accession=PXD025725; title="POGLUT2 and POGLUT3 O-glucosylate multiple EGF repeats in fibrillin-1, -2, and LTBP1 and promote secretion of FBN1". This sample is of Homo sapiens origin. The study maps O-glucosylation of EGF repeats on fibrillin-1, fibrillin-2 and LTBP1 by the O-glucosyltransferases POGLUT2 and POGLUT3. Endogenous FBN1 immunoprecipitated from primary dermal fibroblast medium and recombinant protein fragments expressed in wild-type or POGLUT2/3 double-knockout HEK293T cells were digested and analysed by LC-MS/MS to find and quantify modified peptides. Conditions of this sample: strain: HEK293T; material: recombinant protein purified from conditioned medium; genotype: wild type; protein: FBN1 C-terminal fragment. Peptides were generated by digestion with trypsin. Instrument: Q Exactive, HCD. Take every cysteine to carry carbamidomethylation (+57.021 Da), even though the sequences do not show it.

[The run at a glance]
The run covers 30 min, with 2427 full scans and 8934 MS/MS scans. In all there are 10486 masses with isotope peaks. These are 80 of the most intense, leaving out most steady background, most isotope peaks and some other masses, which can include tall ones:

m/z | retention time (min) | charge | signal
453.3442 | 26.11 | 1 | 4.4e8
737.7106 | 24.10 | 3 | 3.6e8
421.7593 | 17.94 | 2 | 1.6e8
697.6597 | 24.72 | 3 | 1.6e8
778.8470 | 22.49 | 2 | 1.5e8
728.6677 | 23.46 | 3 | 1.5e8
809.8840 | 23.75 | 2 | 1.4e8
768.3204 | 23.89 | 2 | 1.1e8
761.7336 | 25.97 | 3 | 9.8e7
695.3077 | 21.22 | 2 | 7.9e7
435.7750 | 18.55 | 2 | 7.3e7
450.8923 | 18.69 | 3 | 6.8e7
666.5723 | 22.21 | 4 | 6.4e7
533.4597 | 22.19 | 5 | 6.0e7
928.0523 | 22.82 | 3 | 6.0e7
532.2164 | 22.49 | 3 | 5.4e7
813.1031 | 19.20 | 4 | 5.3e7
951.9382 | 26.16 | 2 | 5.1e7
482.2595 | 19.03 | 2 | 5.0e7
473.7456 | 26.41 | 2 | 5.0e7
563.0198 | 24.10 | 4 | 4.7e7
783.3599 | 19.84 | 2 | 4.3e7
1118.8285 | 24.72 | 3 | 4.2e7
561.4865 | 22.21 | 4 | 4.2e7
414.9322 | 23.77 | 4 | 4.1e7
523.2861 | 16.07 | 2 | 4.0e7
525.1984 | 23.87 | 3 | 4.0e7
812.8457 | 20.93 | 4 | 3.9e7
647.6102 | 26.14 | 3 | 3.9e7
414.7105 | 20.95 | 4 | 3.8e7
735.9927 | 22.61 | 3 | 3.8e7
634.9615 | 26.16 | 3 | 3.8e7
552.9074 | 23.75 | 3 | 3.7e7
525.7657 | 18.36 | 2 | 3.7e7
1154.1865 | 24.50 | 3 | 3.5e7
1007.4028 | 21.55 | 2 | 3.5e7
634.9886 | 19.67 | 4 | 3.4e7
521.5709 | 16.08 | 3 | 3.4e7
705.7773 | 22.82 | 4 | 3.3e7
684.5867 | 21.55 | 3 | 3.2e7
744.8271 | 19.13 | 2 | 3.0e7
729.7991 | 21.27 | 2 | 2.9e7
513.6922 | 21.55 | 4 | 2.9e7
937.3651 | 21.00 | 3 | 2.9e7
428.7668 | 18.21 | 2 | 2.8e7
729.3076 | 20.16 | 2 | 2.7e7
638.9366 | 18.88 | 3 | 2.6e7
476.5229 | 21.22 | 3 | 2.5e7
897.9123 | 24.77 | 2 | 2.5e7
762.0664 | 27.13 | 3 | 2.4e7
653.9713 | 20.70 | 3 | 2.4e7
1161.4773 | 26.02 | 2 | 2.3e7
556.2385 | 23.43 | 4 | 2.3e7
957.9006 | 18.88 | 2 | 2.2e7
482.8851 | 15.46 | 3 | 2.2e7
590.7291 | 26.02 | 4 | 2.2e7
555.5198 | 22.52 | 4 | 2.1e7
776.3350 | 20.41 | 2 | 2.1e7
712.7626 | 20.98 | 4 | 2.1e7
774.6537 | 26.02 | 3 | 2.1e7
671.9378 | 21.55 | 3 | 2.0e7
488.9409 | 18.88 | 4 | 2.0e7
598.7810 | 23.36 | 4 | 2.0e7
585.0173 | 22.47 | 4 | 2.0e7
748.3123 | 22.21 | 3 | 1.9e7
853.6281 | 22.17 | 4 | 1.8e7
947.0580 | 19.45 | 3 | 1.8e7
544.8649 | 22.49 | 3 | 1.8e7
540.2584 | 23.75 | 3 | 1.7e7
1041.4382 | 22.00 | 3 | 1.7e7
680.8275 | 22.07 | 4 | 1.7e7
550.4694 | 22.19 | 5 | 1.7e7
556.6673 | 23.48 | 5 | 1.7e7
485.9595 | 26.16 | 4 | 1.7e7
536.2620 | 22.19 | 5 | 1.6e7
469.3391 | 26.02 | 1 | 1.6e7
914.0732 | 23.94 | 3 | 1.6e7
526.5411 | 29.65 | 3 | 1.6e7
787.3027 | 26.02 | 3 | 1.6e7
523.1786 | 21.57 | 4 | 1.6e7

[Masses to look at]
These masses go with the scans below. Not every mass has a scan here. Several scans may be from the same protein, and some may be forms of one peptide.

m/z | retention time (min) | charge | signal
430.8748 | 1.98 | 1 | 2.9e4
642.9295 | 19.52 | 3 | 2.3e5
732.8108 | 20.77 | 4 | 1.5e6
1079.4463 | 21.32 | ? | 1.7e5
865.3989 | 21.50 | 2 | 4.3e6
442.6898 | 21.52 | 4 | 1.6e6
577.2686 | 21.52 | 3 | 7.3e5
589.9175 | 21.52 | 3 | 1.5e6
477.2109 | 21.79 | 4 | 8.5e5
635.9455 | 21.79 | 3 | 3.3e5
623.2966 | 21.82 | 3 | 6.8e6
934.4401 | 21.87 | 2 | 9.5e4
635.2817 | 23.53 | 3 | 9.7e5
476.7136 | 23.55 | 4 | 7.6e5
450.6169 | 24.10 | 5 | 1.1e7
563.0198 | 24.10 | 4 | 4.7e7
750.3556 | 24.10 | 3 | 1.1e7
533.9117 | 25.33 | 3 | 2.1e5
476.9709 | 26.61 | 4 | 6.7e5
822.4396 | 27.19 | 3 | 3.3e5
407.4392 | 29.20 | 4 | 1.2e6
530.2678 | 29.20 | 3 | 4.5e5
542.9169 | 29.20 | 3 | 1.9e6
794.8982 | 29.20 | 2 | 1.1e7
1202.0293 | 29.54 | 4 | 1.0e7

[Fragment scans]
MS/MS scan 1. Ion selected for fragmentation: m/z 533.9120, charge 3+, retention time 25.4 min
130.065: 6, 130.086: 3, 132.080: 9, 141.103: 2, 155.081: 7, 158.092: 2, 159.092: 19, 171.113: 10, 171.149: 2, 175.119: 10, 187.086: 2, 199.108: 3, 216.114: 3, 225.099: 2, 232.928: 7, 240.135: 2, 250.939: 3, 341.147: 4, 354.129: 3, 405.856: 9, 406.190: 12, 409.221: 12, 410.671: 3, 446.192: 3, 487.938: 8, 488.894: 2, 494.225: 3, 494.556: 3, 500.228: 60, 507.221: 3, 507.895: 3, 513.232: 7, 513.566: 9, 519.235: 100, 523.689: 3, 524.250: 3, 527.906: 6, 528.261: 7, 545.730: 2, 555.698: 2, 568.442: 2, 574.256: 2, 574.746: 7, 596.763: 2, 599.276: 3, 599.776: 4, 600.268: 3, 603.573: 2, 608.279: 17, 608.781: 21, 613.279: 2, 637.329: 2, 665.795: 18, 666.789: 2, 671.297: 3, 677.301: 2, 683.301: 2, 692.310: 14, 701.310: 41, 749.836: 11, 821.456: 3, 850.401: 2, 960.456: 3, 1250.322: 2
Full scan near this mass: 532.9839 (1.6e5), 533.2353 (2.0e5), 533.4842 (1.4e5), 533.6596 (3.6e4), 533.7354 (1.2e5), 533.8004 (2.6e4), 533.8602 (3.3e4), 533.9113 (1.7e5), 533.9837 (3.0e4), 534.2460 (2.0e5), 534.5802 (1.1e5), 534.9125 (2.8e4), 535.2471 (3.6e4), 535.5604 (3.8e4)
What each peak is: none made
Best candidate: unidentified

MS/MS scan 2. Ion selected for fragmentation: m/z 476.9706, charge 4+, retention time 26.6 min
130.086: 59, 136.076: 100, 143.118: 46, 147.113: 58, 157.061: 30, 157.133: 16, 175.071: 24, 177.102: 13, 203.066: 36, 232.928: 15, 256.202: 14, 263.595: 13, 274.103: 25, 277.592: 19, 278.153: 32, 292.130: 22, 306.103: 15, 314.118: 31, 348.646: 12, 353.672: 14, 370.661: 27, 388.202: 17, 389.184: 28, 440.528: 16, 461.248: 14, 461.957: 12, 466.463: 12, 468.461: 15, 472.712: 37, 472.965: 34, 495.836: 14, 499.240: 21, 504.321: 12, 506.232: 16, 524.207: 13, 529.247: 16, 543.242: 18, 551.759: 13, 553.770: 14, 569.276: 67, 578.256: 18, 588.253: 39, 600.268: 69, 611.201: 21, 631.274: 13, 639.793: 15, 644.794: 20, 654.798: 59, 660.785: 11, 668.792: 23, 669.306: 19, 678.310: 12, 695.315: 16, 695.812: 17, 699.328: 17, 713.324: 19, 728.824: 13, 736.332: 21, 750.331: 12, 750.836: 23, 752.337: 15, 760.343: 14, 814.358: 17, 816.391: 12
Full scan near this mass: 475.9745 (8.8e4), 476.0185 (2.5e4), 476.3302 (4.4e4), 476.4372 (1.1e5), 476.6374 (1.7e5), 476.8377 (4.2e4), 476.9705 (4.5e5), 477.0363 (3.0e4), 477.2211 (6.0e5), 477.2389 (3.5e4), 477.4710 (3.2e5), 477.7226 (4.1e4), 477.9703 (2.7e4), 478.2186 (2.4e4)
What each peak is: none made
Best candidate: not identified

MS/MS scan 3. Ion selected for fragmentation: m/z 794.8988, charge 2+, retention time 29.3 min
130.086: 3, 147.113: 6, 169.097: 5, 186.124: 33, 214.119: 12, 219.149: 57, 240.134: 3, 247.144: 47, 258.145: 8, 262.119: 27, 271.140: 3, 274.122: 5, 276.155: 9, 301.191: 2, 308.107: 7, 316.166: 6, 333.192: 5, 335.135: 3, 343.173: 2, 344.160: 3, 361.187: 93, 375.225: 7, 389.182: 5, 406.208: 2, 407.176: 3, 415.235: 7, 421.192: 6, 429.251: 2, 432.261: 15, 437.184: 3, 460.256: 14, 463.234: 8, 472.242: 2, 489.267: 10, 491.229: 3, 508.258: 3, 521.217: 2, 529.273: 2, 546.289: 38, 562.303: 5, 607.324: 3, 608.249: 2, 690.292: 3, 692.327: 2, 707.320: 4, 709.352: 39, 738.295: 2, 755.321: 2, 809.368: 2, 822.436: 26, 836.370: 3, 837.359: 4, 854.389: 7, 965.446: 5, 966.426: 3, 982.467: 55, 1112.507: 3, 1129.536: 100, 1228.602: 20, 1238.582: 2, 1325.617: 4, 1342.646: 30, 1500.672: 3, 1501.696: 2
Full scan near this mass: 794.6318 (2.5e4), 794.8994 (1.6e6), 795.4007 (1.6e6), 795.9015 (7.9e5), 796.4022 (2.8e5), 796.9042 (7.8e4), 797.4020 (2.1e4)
What each peak is: 147.113 (y1 +K) | 276.155 (y2 +E) | 375.225 (y3 +V) | 489.267 (y4 +N) | 546.289 (y5 +G) | 709.352 (y6 +Y) | 822.436 (y7 +L) | 982.467 (y8 +C) | 1129.536 (y9 +F) | 1228.602 (y10 +V) | 1342.646 (y11 +N) | 247.144 (b2 +VF) | 361.187 (b3 +N) | 460.256 (b4 +V) | 607.324 (b5 +F) | 130.086 (y1-17) | 258.145 (y2-18) | 472.242 (y4-17) | 692.327 (y6-17) | 965.446 (y8-17) | 1112.507 (y9-17) | 1325.617 (y11-17) | 343.173 (b3-18) | 344.160 (b3-17) | 219.149 (a2) | 333.192 (a3) | 432.261 (a4) | 186.124 (internal NV-28) | 214.119 (internal NV) | 262.119 (internal FN) | 271.140 (internal GNV) | 274.122 (internal CL) | 308.107 (internal FC) | 335.135 (internal YGN) | 407.176 (internal VFC) | 421.192 (internal FCL) | 437.184 (internal CLY) | 508.258 (internal FNVF) | 521.217 (internal NVFC)
Best candidate: VFNVFCLYGNVEK
Est. probability: 99%
From: Heterogeneous nuclear ribonucleoprotein L (HNRNPL, P14866)

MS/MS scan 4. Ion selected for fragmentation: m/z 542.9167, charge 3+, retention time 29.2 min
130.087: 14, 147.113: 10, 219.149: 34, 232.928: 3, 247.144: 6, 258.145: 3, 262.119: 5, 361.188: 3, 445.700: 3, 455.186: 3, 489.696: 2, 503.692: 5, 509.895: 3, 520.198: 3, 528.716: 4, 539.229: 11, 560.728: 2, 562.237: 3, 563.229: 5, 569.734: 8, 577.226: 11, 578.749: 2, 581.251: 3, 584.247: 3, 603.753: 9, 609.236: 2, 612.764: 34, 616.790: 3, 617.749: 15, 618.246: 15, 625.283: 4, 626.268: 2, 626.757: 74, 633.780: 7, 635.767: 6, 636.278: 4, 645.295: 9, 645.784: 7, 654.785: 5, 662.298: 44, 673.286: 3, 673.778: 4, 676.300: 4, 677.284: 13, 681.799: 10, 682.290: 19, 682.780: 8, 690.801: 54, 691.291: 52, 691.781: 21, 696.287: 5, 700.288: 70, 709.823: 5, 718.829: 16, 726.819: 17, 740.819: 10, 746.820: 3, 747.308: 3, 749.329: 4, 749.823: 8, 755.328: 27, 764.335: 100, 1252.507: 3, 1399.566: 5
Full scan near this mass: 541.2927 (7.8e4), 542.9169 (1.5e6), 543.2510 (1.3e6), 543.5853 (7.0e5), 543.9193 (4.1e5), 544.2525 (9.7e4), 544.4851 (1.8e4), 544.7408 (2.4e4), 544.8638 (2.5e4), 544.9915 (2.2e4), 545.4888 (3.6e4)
Against scan 3, the neutral mass is about 37.95 Da heavier. Recurring here: that scan's b2, b3 and y1. Moved by the same mass: that scan's y5 to 584.247, y6 to 747.308.
What each peak is: 147.113 (y1 +K) | 584.247 (y5) | 747.308 (y6 +Y) | 633.780 (y10(2+)) | 690.801 (y11(2+) +N) | 764.335 (y12(2+) +F) | 509.895 (y12(3+)) | 247.144 (b2 +VF) | 361.188 (b3 +N) | 130.087 (y1-17) | 681.799 (y11-18(2+)) | 682.290 (y11-17(2+)) | 755.328 (y12-18(2+)) | 219.149 (a2)
Best candidate: VFNVFCLYGNVEK with a potassium ion in place of a proton (+37.956 Da); the site is not settled
Est. probability: 85%
Also possible: something unlisted, 15%
From: Heterogeneous nuclear ribonucleoprotein L (HNRNPL, P14866)

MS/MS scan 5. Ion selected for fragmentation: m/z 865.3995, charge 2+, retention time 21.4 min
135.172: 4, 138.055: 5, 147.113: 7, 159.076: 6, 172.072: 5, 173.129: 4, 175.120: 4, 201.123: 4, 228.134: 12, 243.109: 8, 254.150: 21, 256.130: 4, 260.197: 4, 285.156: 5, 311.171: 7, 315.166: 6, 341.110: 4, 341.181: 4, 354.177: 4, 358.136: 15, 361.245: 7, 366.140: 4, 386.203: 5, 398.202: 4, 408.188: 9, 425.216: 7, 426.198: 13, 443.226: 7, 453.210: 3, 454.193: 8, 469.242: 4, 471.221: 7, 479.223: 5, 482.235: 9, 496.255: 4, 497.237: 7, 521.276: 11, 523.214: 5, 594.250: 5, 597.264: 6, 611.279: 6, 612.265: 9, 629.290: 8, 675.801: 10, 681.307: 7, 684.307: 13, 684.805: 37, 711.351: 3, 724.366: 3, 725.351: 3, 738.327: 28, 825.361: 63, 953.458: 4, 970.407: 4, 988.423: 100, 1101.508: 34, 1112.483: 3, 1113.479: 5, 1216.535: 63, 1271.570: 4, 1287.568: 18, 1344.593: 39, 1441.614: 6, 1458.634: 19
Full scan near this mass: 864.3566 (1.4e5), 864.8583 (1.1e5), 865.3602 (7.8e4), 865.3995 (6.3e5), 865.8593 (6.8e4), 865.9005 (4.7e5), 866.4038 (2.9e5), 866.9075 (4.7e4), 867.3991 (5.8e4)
What each peak is: 147.113 (y1 +K) | 260.197 (y2 +L) | 361.245 (y3 +T) | 521.276 (y4 +C) | 681.307 (y5 +C) | 738.327 (y6 +G) | 825.361 (y7 +S) | 988.423 (y8 +Y) | 1101.508 (y9 +I) | 1216.535 (y10 +D) | 1287.568 (y11 +A) | 1344.593 (y12 +G) | 1458.634 (y13 +N) | 159.076 (b2 +AS) | 386.203 (b4 +LN) | 443.226 (b5 +G) | 629.290 (b7 +AD) | 970.407 (y8-18) | 1441.614 (y13-17) | 254.150 (b3-18) | 425.216 (b5-18) | 426.198 (b5-17) | 496.255 (b6-18) | 497.237 (b6-17) | 611.279 (b7-18) | 612.265 (b7-17) | 724.366 (b8-18) | 725.351 (b8-17) | 172.072 (internal NG) | 173.129 (internal SL-28) | 201.123 (internal SL) | 228.134 (internal LN) | 243.109 (internal NGA) | 285.156 (internal LNG) | 315.166 (internal SLN) | 358.136 (internal NGAD)
Best candidate: ASLNGADIYSGCCTLK
Est. probability: 99%
From: Heterogeneous nuclear ribonucleoprotein L (HNRNPL, P14866)

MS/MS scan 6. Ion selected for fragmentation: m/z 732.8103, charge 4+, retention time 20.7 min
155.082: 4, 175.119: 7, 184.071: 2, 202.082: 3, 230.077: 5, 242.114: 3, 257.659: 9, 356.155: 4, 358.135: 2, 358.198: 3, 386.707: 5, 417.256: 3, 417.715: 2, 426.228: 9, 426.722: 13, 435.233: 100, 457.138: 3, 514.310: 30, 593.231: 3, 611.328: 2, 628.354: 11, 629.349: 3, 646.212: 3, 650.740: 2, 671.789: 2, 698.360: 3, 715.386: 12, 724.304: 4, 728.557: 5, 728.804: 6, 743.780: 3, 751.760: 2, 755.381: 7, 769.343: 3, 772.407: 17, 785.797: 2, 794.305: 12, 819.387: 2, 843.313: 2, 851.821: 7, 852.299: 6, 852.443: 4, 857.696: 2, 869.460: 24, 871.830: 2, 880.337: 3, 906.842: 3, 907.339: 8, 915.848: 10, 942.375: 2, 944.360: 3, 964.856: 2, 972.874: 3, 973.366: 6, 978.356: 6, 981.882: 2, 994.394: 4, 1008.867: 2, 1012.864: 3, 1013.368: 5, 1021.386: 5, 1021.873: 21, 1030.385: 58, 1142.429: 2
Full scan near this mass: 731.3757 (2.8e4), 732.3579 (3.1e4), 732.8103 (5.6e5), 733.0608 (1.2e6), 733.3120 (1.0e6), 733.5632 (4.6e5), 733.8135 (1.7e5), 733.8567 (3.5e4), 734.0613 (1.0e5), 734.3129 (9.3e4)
What each peak is: 175.119 (y1 +R) | 417.256 (y3 +NK) | 514.310 (y4 +P) | 257.659 (y4(2+)) | 628.354 (y5 +N) | 715.386 (y6 +S) | 358.198 (y6(2+)) | 772.407 (y7 +G) | 386.707 (y7(2+)) | 869.460 (y8 +P) | 435.233 (y8(2+)) | 857.696 (y23(3+)) | 230.077 (b2 +ND) | 358.135 (b3 +Q) | 611.328 (y5-17) | 698.360 (y6-17) | 755.381 (y7-17) | 426.228 (y8-18(2+)) | 426.722 (y8-17(2+)) | 202.082 (a2) | 728.557 (parent-17(4+)) | 155.082 (internal PG) | 242.114 (internal PGS) | 356.155 (internal PGSN) | 728.804 (parent-17(4+) 13C)
Best candidate: NDQDTWDYTNPNLSGQGDPGSNPNKR, carrying a calcium ion in place of two protons (+37.947 Da) at an undetermined site
Est. probability: 40%
Also possible: something unlisted, 60%
From: Heterogeneous nuclear ribonucleoprotein L (HNRNPL, P14866), if the peptide is right

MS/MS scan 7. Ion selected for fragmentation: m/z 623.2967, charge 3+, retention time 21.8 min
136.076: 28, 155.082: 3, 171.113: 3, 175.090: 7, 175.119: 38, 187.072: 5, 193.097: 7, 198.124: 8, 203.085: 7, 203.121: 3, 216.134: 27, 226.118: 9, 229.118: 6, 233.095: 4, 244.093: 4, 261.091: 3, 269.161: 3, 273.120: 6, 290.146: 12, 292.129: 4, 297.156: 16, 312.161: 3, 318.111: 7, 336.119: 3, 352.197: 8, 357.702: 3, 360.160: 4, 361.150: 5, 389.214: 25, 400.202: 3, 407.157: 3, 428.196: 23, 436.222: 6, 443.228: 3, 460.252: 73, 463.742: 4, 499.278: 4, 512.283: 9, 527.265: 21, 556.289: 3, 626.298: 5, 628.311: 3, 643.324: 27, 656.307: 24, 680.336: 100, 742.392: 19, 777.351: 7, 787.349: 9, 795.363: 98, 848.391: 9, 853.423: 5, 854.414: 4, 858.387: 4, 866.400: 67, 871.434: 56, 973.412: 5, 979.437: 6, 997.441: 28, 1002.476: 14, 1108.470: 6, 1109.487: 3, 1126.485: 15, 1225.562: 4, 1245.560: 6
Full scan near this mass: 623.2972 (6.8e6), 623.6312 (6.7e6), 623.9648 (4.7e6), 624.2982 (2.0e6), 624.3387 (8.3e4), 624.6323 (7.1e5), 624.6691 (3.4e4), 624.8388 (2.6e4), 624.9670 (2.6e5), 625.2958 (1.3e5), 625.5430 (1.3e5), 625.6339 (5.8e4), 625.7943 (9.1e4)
What each peak is: 175.119 (y1 +R) | 290.146 (y2 +D) | 389.214 (y3 +V) | 460.252 (y4 +A) | 312.161 (y5(2+) +Y) | 680.336 (y6 +G) | 795.363 (y7 +D) | 866.400 (y8 +A) | 997.441 (y9 +M) | 1126.485 (y10 +E) | 1225.562 (y11 +V) | 216.134 (b2 +SK) | 512.283 (b6) | 643.324 (b7 +M) | 742.392 (b8 +V) | 871.434 (b9 +E) | 436.222 (b9(2+)) | 1002.476 (b10 +M) | 1245.560 (b13 +ADG) | 273.120 (y2-17) | 443.228 (y4-17) | 777.351 (y7-18) | 848.391 (y8-18) | 979.437 (y9-18) | 1108.470 (y10-18) | 198.124 (b2-18) | 352.197 (b4-18) | 626.298 (b7-17) | 853.423 (b9-18) | 854.414 (b9-17) | 155.082 (internal PG) | 171.113 (internal AV) | 175.090 (internal AM-28) | 187.072 (internal AD) | 203.085 (internal AM) | 226.118 (internal PGA) | 229.118 (internal VE) | 233.095 (internal EM-28) | 244.093 (internal ADG) | 261.091 (internal EM) | 292.129 (internal GYA) | 297.156 (internal PGAA) | 318.111 (internal MAD) | 336.119 (internal DGY) | 360.160 (internal MVE) | 407.157 (internal ADGY) | 428.196 (internal PGAAM) | 527.265 (internal PGAAMV) | 136.076 (imm(Y))
Best candidate: SKPGAAMVEMADGYAVDR
Est. probability: 99%
From: Heterogeneous nuclear ribonucleoprotein L (HNRNPL, P14866)

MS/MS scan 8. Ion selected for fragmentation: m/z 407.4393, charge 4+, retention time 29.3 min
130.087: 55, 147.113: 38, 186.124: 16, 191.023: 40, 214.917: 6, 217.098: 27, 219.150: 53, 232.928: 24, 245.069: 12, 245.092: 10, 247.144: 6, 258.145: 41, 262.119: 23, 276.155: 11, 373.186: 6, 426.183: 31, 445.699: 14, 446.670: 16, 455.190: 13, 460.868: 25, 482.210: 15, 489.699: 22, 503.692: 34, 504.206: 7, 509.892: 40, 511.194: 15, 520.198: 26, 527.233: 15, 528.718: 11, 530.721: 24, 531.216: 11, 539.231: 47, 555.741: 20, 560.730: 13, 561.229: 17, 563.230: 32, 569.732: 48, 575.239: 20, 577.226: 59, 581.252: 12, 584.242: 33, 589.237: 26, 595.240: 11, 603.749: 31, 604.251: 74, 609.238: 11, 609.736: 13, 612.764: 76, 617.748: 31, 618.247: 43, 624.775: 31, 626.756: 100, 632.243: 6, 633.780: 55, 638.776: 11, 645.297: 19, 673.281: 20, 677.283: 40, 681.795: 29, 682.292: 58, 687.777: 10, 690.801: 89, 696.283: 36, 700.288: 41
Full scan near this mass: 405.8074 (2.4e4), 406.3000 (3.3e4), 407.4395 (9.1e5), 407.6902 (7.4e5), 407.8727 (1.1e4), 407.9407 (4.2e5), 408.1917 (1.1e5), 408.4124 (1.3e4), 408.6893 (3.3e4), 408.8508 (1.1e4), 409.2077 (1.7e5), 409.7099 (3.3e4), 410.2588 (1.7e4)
What each peak is: none made
Best candidate: unidentified

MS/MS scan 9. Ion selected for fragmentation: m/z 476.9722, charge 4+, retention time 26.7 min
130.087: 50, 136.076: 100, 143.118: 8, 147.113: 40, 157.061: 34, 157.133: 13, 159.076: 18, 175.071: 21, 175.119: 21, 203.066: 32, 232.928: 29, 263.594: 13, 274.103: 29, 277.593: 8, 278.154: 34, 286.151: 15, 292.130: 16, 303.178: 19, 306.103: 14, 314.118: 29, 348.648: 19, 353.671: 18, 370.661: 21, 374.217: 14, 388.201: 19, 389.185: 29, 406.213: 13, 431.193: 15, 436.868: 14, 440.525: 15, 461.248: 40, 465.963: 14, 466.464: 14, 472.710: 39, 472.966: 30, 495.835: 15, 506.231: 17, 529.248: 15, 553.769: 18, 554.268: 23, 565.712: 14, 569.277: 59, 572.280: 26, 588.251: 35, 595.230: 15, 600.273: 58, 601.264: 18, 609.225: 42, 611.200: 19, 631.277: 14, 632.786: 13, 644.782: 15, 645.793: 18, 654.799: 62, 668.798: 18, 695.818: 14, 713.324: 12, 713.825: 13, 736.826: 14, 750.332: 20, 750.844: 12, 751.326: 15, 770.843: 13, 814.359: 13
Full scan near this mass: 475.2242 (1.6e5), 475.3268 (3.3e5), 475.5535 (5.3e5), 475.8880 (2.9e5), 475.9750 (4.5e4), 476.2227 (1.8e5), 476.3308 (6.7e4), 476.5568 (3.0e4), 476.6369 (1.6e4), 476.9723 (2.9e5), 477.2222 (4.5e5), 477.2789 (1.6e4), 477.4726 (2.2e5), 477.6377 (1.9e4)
What each peak is: 147.113 (y1 +K) | 278.154 (y2 +M) | 406.213 (y3 +Q) | 569.277 (y4 +Y) | 353.671 (y5(2+) +H) | 203.066 (b2 +SD) | 274.103 (b3 +A) | 668.798 (b12(2+)) | 750.332 (b13(2+) +Y) | 814.359 (b14(2+) +Q) | 130.087 (y1-17) | 388.201 (y3-18) | 389.185 (y3-17) | 750.844 (y12-18(2+)) | 751.326 (y12-17(2+)) | 175.071 (a2) | 472.710 (parent-17(4+)) | 136.076 (imm(Y)) | 472.966 (parent-17(4+) 13C)
Best candidate: SDALETLGFLNHYQMK + a potassium ion in place of a proton (+37.956 Da) (site open)
Est. probability: 40%
Also possible: something unlisted, 60%
From: Heterogeneous nuclear ribonucleoprotein L (HNRNPL, P14866), if the peptide is right

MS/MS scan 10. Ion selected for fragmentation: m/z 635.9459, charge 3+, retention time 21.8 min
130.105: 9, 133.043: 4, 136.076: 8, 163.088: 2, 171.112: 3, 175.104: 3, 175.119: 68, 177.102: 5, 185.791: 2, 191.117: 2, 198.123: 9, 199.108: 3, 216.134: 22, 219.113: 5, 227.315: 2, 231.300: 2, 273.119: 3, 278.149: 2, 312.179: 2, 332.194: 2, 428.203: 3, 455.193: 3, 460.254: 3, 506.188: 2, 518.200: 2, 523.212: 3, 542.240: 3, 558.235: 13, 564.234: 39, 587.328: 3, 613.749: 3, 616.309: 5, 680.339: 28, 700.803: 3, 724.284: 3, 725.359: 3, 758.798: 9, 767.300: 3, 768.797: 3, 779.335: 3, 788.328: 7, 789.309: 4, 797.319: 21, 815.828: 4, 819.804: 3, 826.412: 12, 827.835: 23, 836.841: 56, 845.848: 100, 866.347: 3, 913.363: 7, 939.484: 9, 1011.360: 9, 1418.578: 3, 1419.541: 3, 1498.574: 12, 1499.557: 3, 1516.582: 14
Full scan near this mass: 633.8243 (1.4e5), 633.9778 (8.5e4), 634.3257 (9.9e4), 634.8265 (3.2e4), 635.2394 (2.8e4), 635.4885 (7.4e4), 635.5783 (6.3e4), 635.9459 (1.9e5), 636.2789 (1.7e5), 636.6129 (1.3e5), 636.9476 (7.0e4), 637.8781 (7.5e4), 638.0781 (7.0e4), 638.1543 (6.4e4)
What each peak is: 175.119 (y1 +R) | 460.254 (y4 +AVD) | 680.339 (y6 +GY) | 518.200 (y9(2+) +MAD[Cation:Ca]) | 768.797 (y14(2+)) | 797.319 (y15(2+) +G) | 845.848 (y16(2+) +P) | 564.234 (y16(3+)) | 216.134 (b2 +SK) | 613.749 (b12(2+)) | 866.347 (b17(2+)) | 273.119 (y2-17) | 724.284 (y13-18(2+)) | 788.328 (y15-18(2+)) | 836.841 (y16-18(2+)) | 198.123 (b2-18) | 199.108 (b2-17) | 725.359 (b8-17) | 171.112 (internal AV) | 136.076 (imm(Y))
Best candidate: SKPGAAMVEMADGYAVDR + a calcium ion in place of two protons (+37.947 Da) (site open)
Est. probability: 40%
Also possible: something unlisted, 60%
From: Heterogeneous nuclear ribonucleoprotein L (HNRNPL, P14866), if the peptide is right

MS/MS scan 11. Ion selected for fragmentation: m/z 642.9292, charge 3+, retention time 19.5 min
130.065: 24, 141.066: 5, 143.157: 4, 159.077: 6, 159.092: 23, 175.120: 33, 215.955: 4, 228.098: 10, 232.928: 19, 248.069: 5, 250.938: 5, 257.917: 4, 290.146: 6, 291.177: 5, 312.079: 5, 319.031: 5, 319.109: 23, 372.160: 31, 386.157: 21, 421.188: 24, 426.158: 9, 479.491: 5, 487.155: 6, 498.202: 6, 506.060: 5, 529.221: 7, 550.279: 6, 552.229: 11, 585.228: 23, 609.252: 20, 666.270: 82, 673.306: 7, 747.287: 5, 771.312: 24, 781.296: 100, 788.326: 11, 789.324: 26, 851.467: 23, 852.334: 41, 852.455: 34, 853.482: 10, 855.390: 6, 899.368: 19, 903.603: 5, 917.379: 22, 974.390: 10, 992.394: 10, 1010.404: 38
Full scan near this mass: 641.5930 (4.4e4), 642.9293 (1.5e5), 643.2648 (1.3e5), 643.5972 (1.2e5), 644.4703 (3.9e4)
What each peak is: 175.120 (y1 +R) | 290.146 (y2 +D) | 421.188 (y3 +M) | 552.229 (y4 +M) | 609.252 (y5 +G) | 666.270 (y6 +G) | 781.296 (y7 +D) | 852.334 (y8 +A) | 1010.404 (y10 +GT) | 899.368 (y16(2+)) | 789.324 (b6) | 917.379 (b7 +Q) | 974.390 (b8 +G) | 992.394 (y10-18) | 498.202 (b4-18) | 585.228 (b5-18) | 771.312 (b6-18) | 386.157 (b6-18(2+)) | 529.221 (b9-18(2+)) | 141.066 (internal GT-18) | 159.077 (internal GT) | 159.092 (imm(W))
Best candidate: EDDRSWQGTADGGMMDR
Est. probability: 99%
From: Scaffold attachment factor B1 (SAFB, Q15424)

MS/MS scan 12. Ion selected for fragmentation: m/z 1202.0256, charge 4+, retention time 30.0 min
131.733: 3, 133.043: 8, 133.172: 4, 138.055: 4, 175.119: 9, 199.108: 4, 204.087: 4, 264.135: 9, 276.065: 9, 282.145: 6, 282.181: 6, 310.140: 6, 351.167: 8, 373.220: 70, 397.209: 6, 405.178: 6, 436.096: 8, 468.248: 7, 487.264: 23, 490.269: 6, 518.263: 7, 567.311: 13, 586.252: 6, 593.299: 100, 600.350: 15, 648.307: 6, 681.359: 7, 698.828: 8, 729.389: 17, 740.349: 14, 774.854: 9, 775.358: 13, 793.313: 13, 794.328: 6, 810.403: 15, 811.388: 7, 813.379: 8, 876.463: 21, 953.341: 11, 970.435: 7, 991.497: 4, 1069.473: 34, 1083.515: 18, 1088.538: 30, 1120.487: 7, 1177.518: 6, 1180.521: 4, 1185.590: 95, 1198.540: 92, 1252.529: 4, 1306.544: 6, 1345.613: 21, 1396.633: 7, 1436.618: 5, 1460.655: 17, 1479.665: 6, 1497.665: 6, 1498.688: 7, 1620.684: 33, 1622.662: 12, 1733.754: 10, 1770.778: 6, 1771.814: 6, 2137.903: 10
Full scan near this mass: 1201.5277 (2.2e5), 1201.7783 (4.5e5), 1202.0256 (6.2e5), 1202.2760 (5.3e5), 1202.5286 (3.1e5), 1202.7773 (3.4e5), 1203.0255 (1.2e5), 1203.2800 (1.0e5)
What each peak is: none made
Best candidate: unassigned

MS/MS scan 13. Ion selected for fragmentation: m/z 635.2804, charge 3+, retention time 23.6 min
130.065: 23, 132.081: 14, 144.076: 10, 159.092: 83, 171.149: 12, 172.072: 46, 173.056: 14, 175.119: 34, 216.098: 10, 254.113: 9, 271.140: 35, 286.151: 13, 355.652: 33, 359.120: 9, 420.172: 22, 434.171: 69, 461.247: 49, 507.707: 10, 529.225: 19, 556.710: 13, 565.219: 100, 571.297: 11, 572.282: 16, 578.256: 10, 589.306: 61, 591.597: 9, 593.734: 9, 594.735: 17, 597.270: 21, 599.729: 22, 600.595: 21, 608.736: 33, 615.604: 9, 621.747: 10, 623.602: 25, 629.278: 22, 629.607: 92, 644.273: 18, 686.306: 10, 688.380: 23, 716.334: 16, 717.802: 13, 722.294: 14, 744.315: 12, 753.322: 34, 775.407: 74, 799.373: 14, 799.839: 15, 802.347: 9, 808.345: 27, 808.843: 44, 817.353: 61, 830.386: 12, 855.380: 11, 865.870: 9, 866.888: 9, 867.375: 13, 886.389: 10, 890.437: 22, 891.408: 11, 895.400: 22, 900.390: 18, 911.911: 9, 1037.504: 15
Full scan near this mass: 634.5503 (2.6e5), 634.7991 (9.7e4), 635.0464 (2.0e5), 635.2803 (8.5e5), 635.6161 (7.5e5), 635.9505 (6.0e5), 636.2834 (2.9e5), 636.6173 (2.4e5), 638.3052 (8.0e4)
What each peak is: 175.119 (y1 +R) | 461.247 (y4 +SAQ) | 589.306 (y5 +Q) | 688.380 (y6 +V) | 775.407 (y7 +S) | 890.437 (y8 +D) | 1037.504 (y9 +F) | 717.802 (y12(2+) +MVE[Cation:Ca]) | 753.322 (y13(2+) +A) | 817.353 (y14(2+) +Q) | 866.888 (y15(2+) +V) | 578.256 (y15(3+)) | 895.400 (y16(2+) +G) | 597.270 (y16(3+)) | 172.072 (b2 +NG) | 271.140 (b3 +V) | 286.151 (y2-17) | 571.297 (y5-18) | 572.282 (y5-17) | 744.315 (y13-18(2+)) | 808.345 (y14-18(2+)) | 808.843 (y14-17(2+)) | 886.389 (y16-18(2+)) | 254.113 (b3-17) | 144.076 (a2) | 629.278 (parent-18(3+)) | 629.607 (parent-17(3+)) | 216.098 (internal QS)
Best candidate: NGVQAMVEFDSVQSAQR, carrying a calcium ion in place of two protons (+37.947 Da) at an undetermined site
Est. probability: 90%
From: Heterogeneous nuclear ribonucleoprotein L (HNRNPL, P14866)

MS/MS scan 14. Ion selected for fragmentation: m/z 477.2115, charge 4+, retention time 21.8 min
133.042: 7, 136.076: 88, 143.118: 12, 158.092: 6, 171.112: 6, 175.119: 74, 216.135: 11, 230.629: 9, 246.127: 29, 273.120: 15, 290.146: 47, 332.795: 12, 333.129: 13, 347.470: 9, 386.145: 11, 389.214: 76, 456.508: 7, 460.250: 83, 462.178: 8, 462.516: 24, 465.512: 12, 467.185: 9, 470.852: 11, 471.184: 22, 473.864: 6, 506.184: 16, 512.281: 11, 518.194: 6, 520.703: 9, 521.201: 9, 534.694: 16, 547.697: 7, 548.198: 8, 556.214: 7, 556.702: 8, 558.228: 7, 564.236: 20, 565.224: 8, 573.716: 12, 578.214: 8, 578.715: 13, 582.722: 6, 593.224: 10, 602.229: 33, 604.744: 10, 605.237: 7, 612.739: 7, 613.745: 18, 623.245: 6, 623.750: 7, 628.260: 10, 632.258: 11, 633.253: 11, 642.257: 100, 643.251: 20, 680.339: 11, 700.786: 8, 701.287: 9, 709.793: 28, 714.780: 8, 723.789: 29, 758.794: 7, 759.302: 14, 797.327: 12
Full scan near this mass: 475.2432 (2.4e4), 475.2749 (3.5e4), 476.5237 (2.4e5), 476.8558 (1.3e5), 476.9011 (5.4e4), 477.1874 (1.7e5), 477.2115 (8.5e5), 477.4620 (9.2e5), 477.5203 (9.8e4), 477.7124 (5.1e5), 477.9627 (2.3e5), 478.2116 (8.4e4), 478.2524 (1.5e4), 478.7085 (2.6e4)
Against scan 7, this peptide measures about 37.95 Da heavier. Shared peaks include that scan's b2, b6, y1, y2, y3, y4 and y6.
What each peak is: 175.119 (y1 +R) | 290.146 (y2 +D) | 389.214 (y3 +V) | 460.250 (y4 +A) | 230.629 (y4(2+)) | 680.339 (y6 +GY) | 518.194 (y9(2+) +MAD[Cation:K]) | 582.722 (y10(2+) +E) | 632.258 (y11(2+) +V) | 797.327 (y15(2+)) | 216.135 (b2 +SK) | 512.281 (b6) | 613.745 (b12(2+)) | 642.257 (b13(2+) +G) | 723.789 (b14(2+) +Y) | 759.302 (b15(2+) +A) | 158.092 (y1-17) | 273.120 (y2-17) | 573.716 (y10-18(2+)) | 623.245 (y11-18(2+)) | 623.750 (y11-17(2+)) | 604.744 (b12-18(2+)) | 605.237 (b12-17(2+)) | 633.253 (b13-18(2+)) | 714.780 (b14-18(2+)) | 143.118 (internal AV-28) | 171.112 (internal AV) | 136.076 (imm(Y))
Best candidate: SKPGAAMVEMADGYAVDR and a potassium ion in place of a proton (+37.956 Da), position not fixed by the fragments
Est. probability: 90%
From: Heterogeneous nuclear ribonucleoprotein L (HNRNPL, P14866)

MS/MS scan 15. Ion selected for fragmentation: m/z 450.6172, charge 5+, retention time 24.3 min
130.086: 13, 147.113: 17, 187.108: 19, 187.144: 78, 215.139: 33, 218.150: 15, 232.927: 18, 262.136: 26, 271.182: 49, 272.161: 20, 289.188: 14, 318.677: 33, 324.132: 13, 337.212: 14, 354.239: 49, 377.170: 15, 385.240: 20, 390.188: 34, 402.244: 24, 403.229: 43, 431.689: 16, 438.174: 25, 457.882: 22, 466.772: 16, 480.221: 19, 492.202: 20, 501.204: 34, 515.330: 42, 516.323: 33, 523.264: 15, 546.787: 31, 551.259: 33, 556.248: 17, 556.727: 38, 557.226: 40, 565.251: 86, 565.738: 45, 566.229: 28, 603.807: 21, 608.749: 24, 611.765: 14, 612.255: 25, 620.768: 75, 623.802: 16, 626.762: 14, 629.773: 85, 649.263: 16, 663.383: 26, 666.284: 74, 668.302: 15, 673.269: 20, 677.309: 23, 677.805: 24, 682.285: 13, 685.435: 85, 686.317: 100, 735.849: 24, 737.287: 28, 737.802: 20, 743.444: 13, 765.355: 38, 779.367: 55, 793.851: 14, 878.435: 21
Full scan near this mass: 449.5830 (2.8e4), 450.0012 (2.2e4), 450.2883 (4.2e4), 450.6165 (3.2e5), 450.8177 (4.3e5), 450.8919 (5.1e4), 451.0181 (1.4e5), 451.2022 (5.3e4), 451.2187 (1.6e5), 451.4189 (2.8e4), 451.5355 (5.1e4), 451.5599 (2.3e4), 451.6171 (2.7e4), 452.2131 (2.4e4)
What each peak is: 147.113 (y1 +K) | 218.150 (y2 +A) | 289.188 (y3 +A) | 403.229 (y4 +N) | 663.383 (y6 +FI) | 565.251 (y10(2+)) | 629.773 (y11(2+) +E) | 686.317 (y12(2+) +L) | 735.849 (y13(2+) +V) | 551.259 (b5) | 779.367 (b7 +ID) | 390.188 (b7(2+)) | 878.435 (b8 +V) | 130.086 (y1-17) | 556.248 (y10-18(2+)) | 620.768 (y11-18(2+)) | 677.309 (y12-18(2+)) | 677.805 (y12-17(2+)) | 272.161 (a3) | 523.264 (a5) | 324.132 (internal GEH) | 438.174 (internal GEHN) | 480.221 (internal HNID)
Best candidate: LGEHNIDVLEGNEQFINAAK and a calcium ion in place of two protons (+37.947 Da), position not fixed by the fragments
Est. probability: 90%
From: Trypsin (P00761, Sus scrofa), a common contaminant

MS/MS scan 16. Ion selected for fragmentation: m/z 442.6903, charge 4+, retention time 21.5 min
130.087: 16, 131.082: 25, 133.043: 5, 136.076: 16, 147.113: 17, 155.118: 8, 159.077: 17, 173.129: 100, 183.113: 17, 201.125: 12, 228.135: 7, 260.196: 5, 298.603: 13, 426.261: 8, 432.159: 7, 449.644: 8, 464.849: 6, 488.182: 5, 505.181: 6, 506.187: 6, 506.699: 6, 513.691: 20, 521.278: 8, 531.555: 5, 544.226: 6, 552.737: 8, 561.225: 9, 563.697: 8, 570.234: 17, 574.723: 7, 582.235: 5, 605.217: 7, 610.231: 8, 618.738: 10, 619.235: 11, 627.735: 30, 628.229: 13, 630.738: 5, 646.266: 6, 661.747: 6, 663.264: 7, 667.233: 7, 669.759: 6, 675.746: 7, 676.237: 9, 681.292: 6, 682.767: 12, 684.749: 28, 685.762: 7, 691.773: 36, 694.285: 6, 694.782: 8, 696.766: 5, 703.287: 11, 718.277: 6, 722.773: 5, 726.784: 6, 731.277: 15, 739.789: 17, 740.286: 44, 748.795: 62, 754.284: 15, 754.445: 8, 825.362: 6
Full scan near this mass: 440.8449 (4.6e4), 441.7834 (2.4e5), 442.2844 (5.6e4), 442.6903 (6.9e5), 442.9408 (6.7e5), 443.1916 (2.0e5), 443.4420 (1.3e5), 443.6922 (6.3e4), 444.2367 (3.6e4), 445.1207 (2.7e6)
Against scan 5, the neutral mass is about 37.95 Da heavier. Shared peaks include scan 5's b2, y1, y2, y4 and y7. Moved by the same mass: that scan's b7 to 667.233.
What each peak is: 147.113 (y1 +K) | 260.196 (y2 +L) | 521.278 (y4 +CT) | 825.362 (y7 +SGC) | 627.735 (y10(2+) +D[Cation:Ca]IY) | 663.264 (y11(2+) +A) | 691.773 (y12(2+) +G) | 748.795 (y13(2+) +N) | 159.077 (b2 +AS) | 667.233 (b7) | 130.087 (y1-17) | 618.738 (y10-18(2+)) | 619.235 (y10-17(2+)) | 682.767 (y12-18(2+)) | 739.789 (y13-18(2+)) | 740.286 (y13-17(2+)) | 131.082 (a2) | 173.129 (internal SL-28) | 183.113 (internal SL-18) | 201.125 (internal SL) | 228.135 (internal LN) | 133.043 (imm(C(cam))) | 136.076 (imm(Y))
Best candidate: ASLNGADIYSGCCTLK plus a calcium ion in place of two protons (+37.947 Da), site not determined
Est. probability: 90%
From: Heterogeneous nuclear ribonucleoprotein L (HNRNPL, P14866)

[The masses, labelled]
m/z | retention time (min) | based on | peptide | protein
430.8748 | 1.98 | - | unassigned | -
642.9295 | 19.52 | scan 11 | EDDRSWQGTADGGMMDR | SAFB
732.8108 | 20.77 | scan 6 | NDQDTWDYTNPNLSGQGDPGSNPNKR with a calcium ion in place of two protons (+37.947 Da) (unlocalised) (only a guess) | HNRNPL, if the peptide is right
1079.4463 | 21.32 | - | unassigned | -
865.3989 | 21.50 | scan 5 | ASLNGADIYSGCCTLK | HNRNPL
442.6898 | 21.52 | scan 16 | ASLNGADIYSGCCTLK with a calcium ion in place of two protons (+37.947 Da); the site is not settled | HNRNPL
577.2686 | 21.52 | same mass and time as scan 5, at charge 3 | ASLNGADIYSGCCTLK | HNRNPL
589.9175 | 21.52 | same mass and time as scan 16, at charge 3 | ASLNGADIYSGCCTLK + a calcium ion in place of two protons (+37.947 Da) (site open) | HNRNPL
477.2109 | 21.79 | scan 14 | SKPGAAMVEMADGYAVDR with a potassium ion in place of a proton (+37.956 Da); the site is not settled | HNRNPL
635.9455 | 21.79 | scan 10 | SKPGAAMVEMADGYAVDR with a calcium ion in place of two protons (+37.947 Da) (unlocalised) (only a guess) | HNRNPL, if the peptide is right
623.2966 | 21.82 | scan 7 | SKPGAAMVEMADGYAVDR | HNRNPL
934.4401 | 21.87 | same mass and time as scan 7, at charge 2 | SKPGAAMVEMADGYAVDR | HNRNPL
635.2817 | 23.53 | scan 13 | NGVQAMVEFDSVQSAQR with a calcium ion in place of two protons (+37.947 Da) (unlocalised) | HNRNPL
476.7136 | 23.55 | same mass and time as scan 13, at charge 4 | NGVQAMVEFDSVQSAQR plus a calcium ion in place of two protons (+37.947 Da), site not determined | HNRNPL
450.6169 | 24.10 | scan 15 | LGEHNIDVLEGNEQFINAAK + a calcium ion in place of two protons (+37.947 Da) (site open) | Trypsin (P00761) of Sus scrofa, a contaminant
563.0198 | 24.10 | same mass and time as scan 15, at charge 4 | LGEHNIDVLEGNEQFINAAK with a calcium ion in place of two protons (+37.947 Da) (unlocalised) | Trypsin (P00761) of Sus scrofa, a contaminant
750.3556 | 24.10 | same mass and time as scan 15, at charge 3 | LGEHNIDVLEGNEQFINAAK with a calcium ion in place of two protons (+37.947 Da) (unlocalised) | Trypsin (P00761) of Sus scrofa, a contaminant
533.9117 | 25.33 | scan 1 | unassigned | -
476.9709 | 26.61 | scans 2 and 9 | SDALETLGFLNHYQMK and a potassium ion in place of a proton (+37.956 Da), position not fixed by the fragments (only a guess) | HNRNPL, if the peptide is right
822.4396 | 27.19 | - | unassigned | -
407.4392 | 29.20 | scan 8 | unassigned | -
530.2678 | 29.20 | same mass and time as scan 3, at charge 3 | VFNVFCLYGNVEK | HNRNPL
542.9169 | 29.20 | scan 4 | VFNVFCLYGNVEK and a potassium ion in place of a proton (+37.956 Da), position not fixed by the fragments | HNRNPL
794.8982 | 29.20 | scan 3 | VFNVFCLYGNVEK | HNRNPL
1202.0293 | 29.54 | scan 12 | unassigned | -

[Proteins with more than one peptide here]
- Scans 3, 4, 5, 7, 13, 14 and 16: 4 peptides of Heterogeneous nuclear ribonucleoprotein L (HNRNPL, P14866). These scans cover residues 230-246, 249-264, 399-411 and 417-434 of its 589 residues. Scans 6, 9 and 10 may belong here too.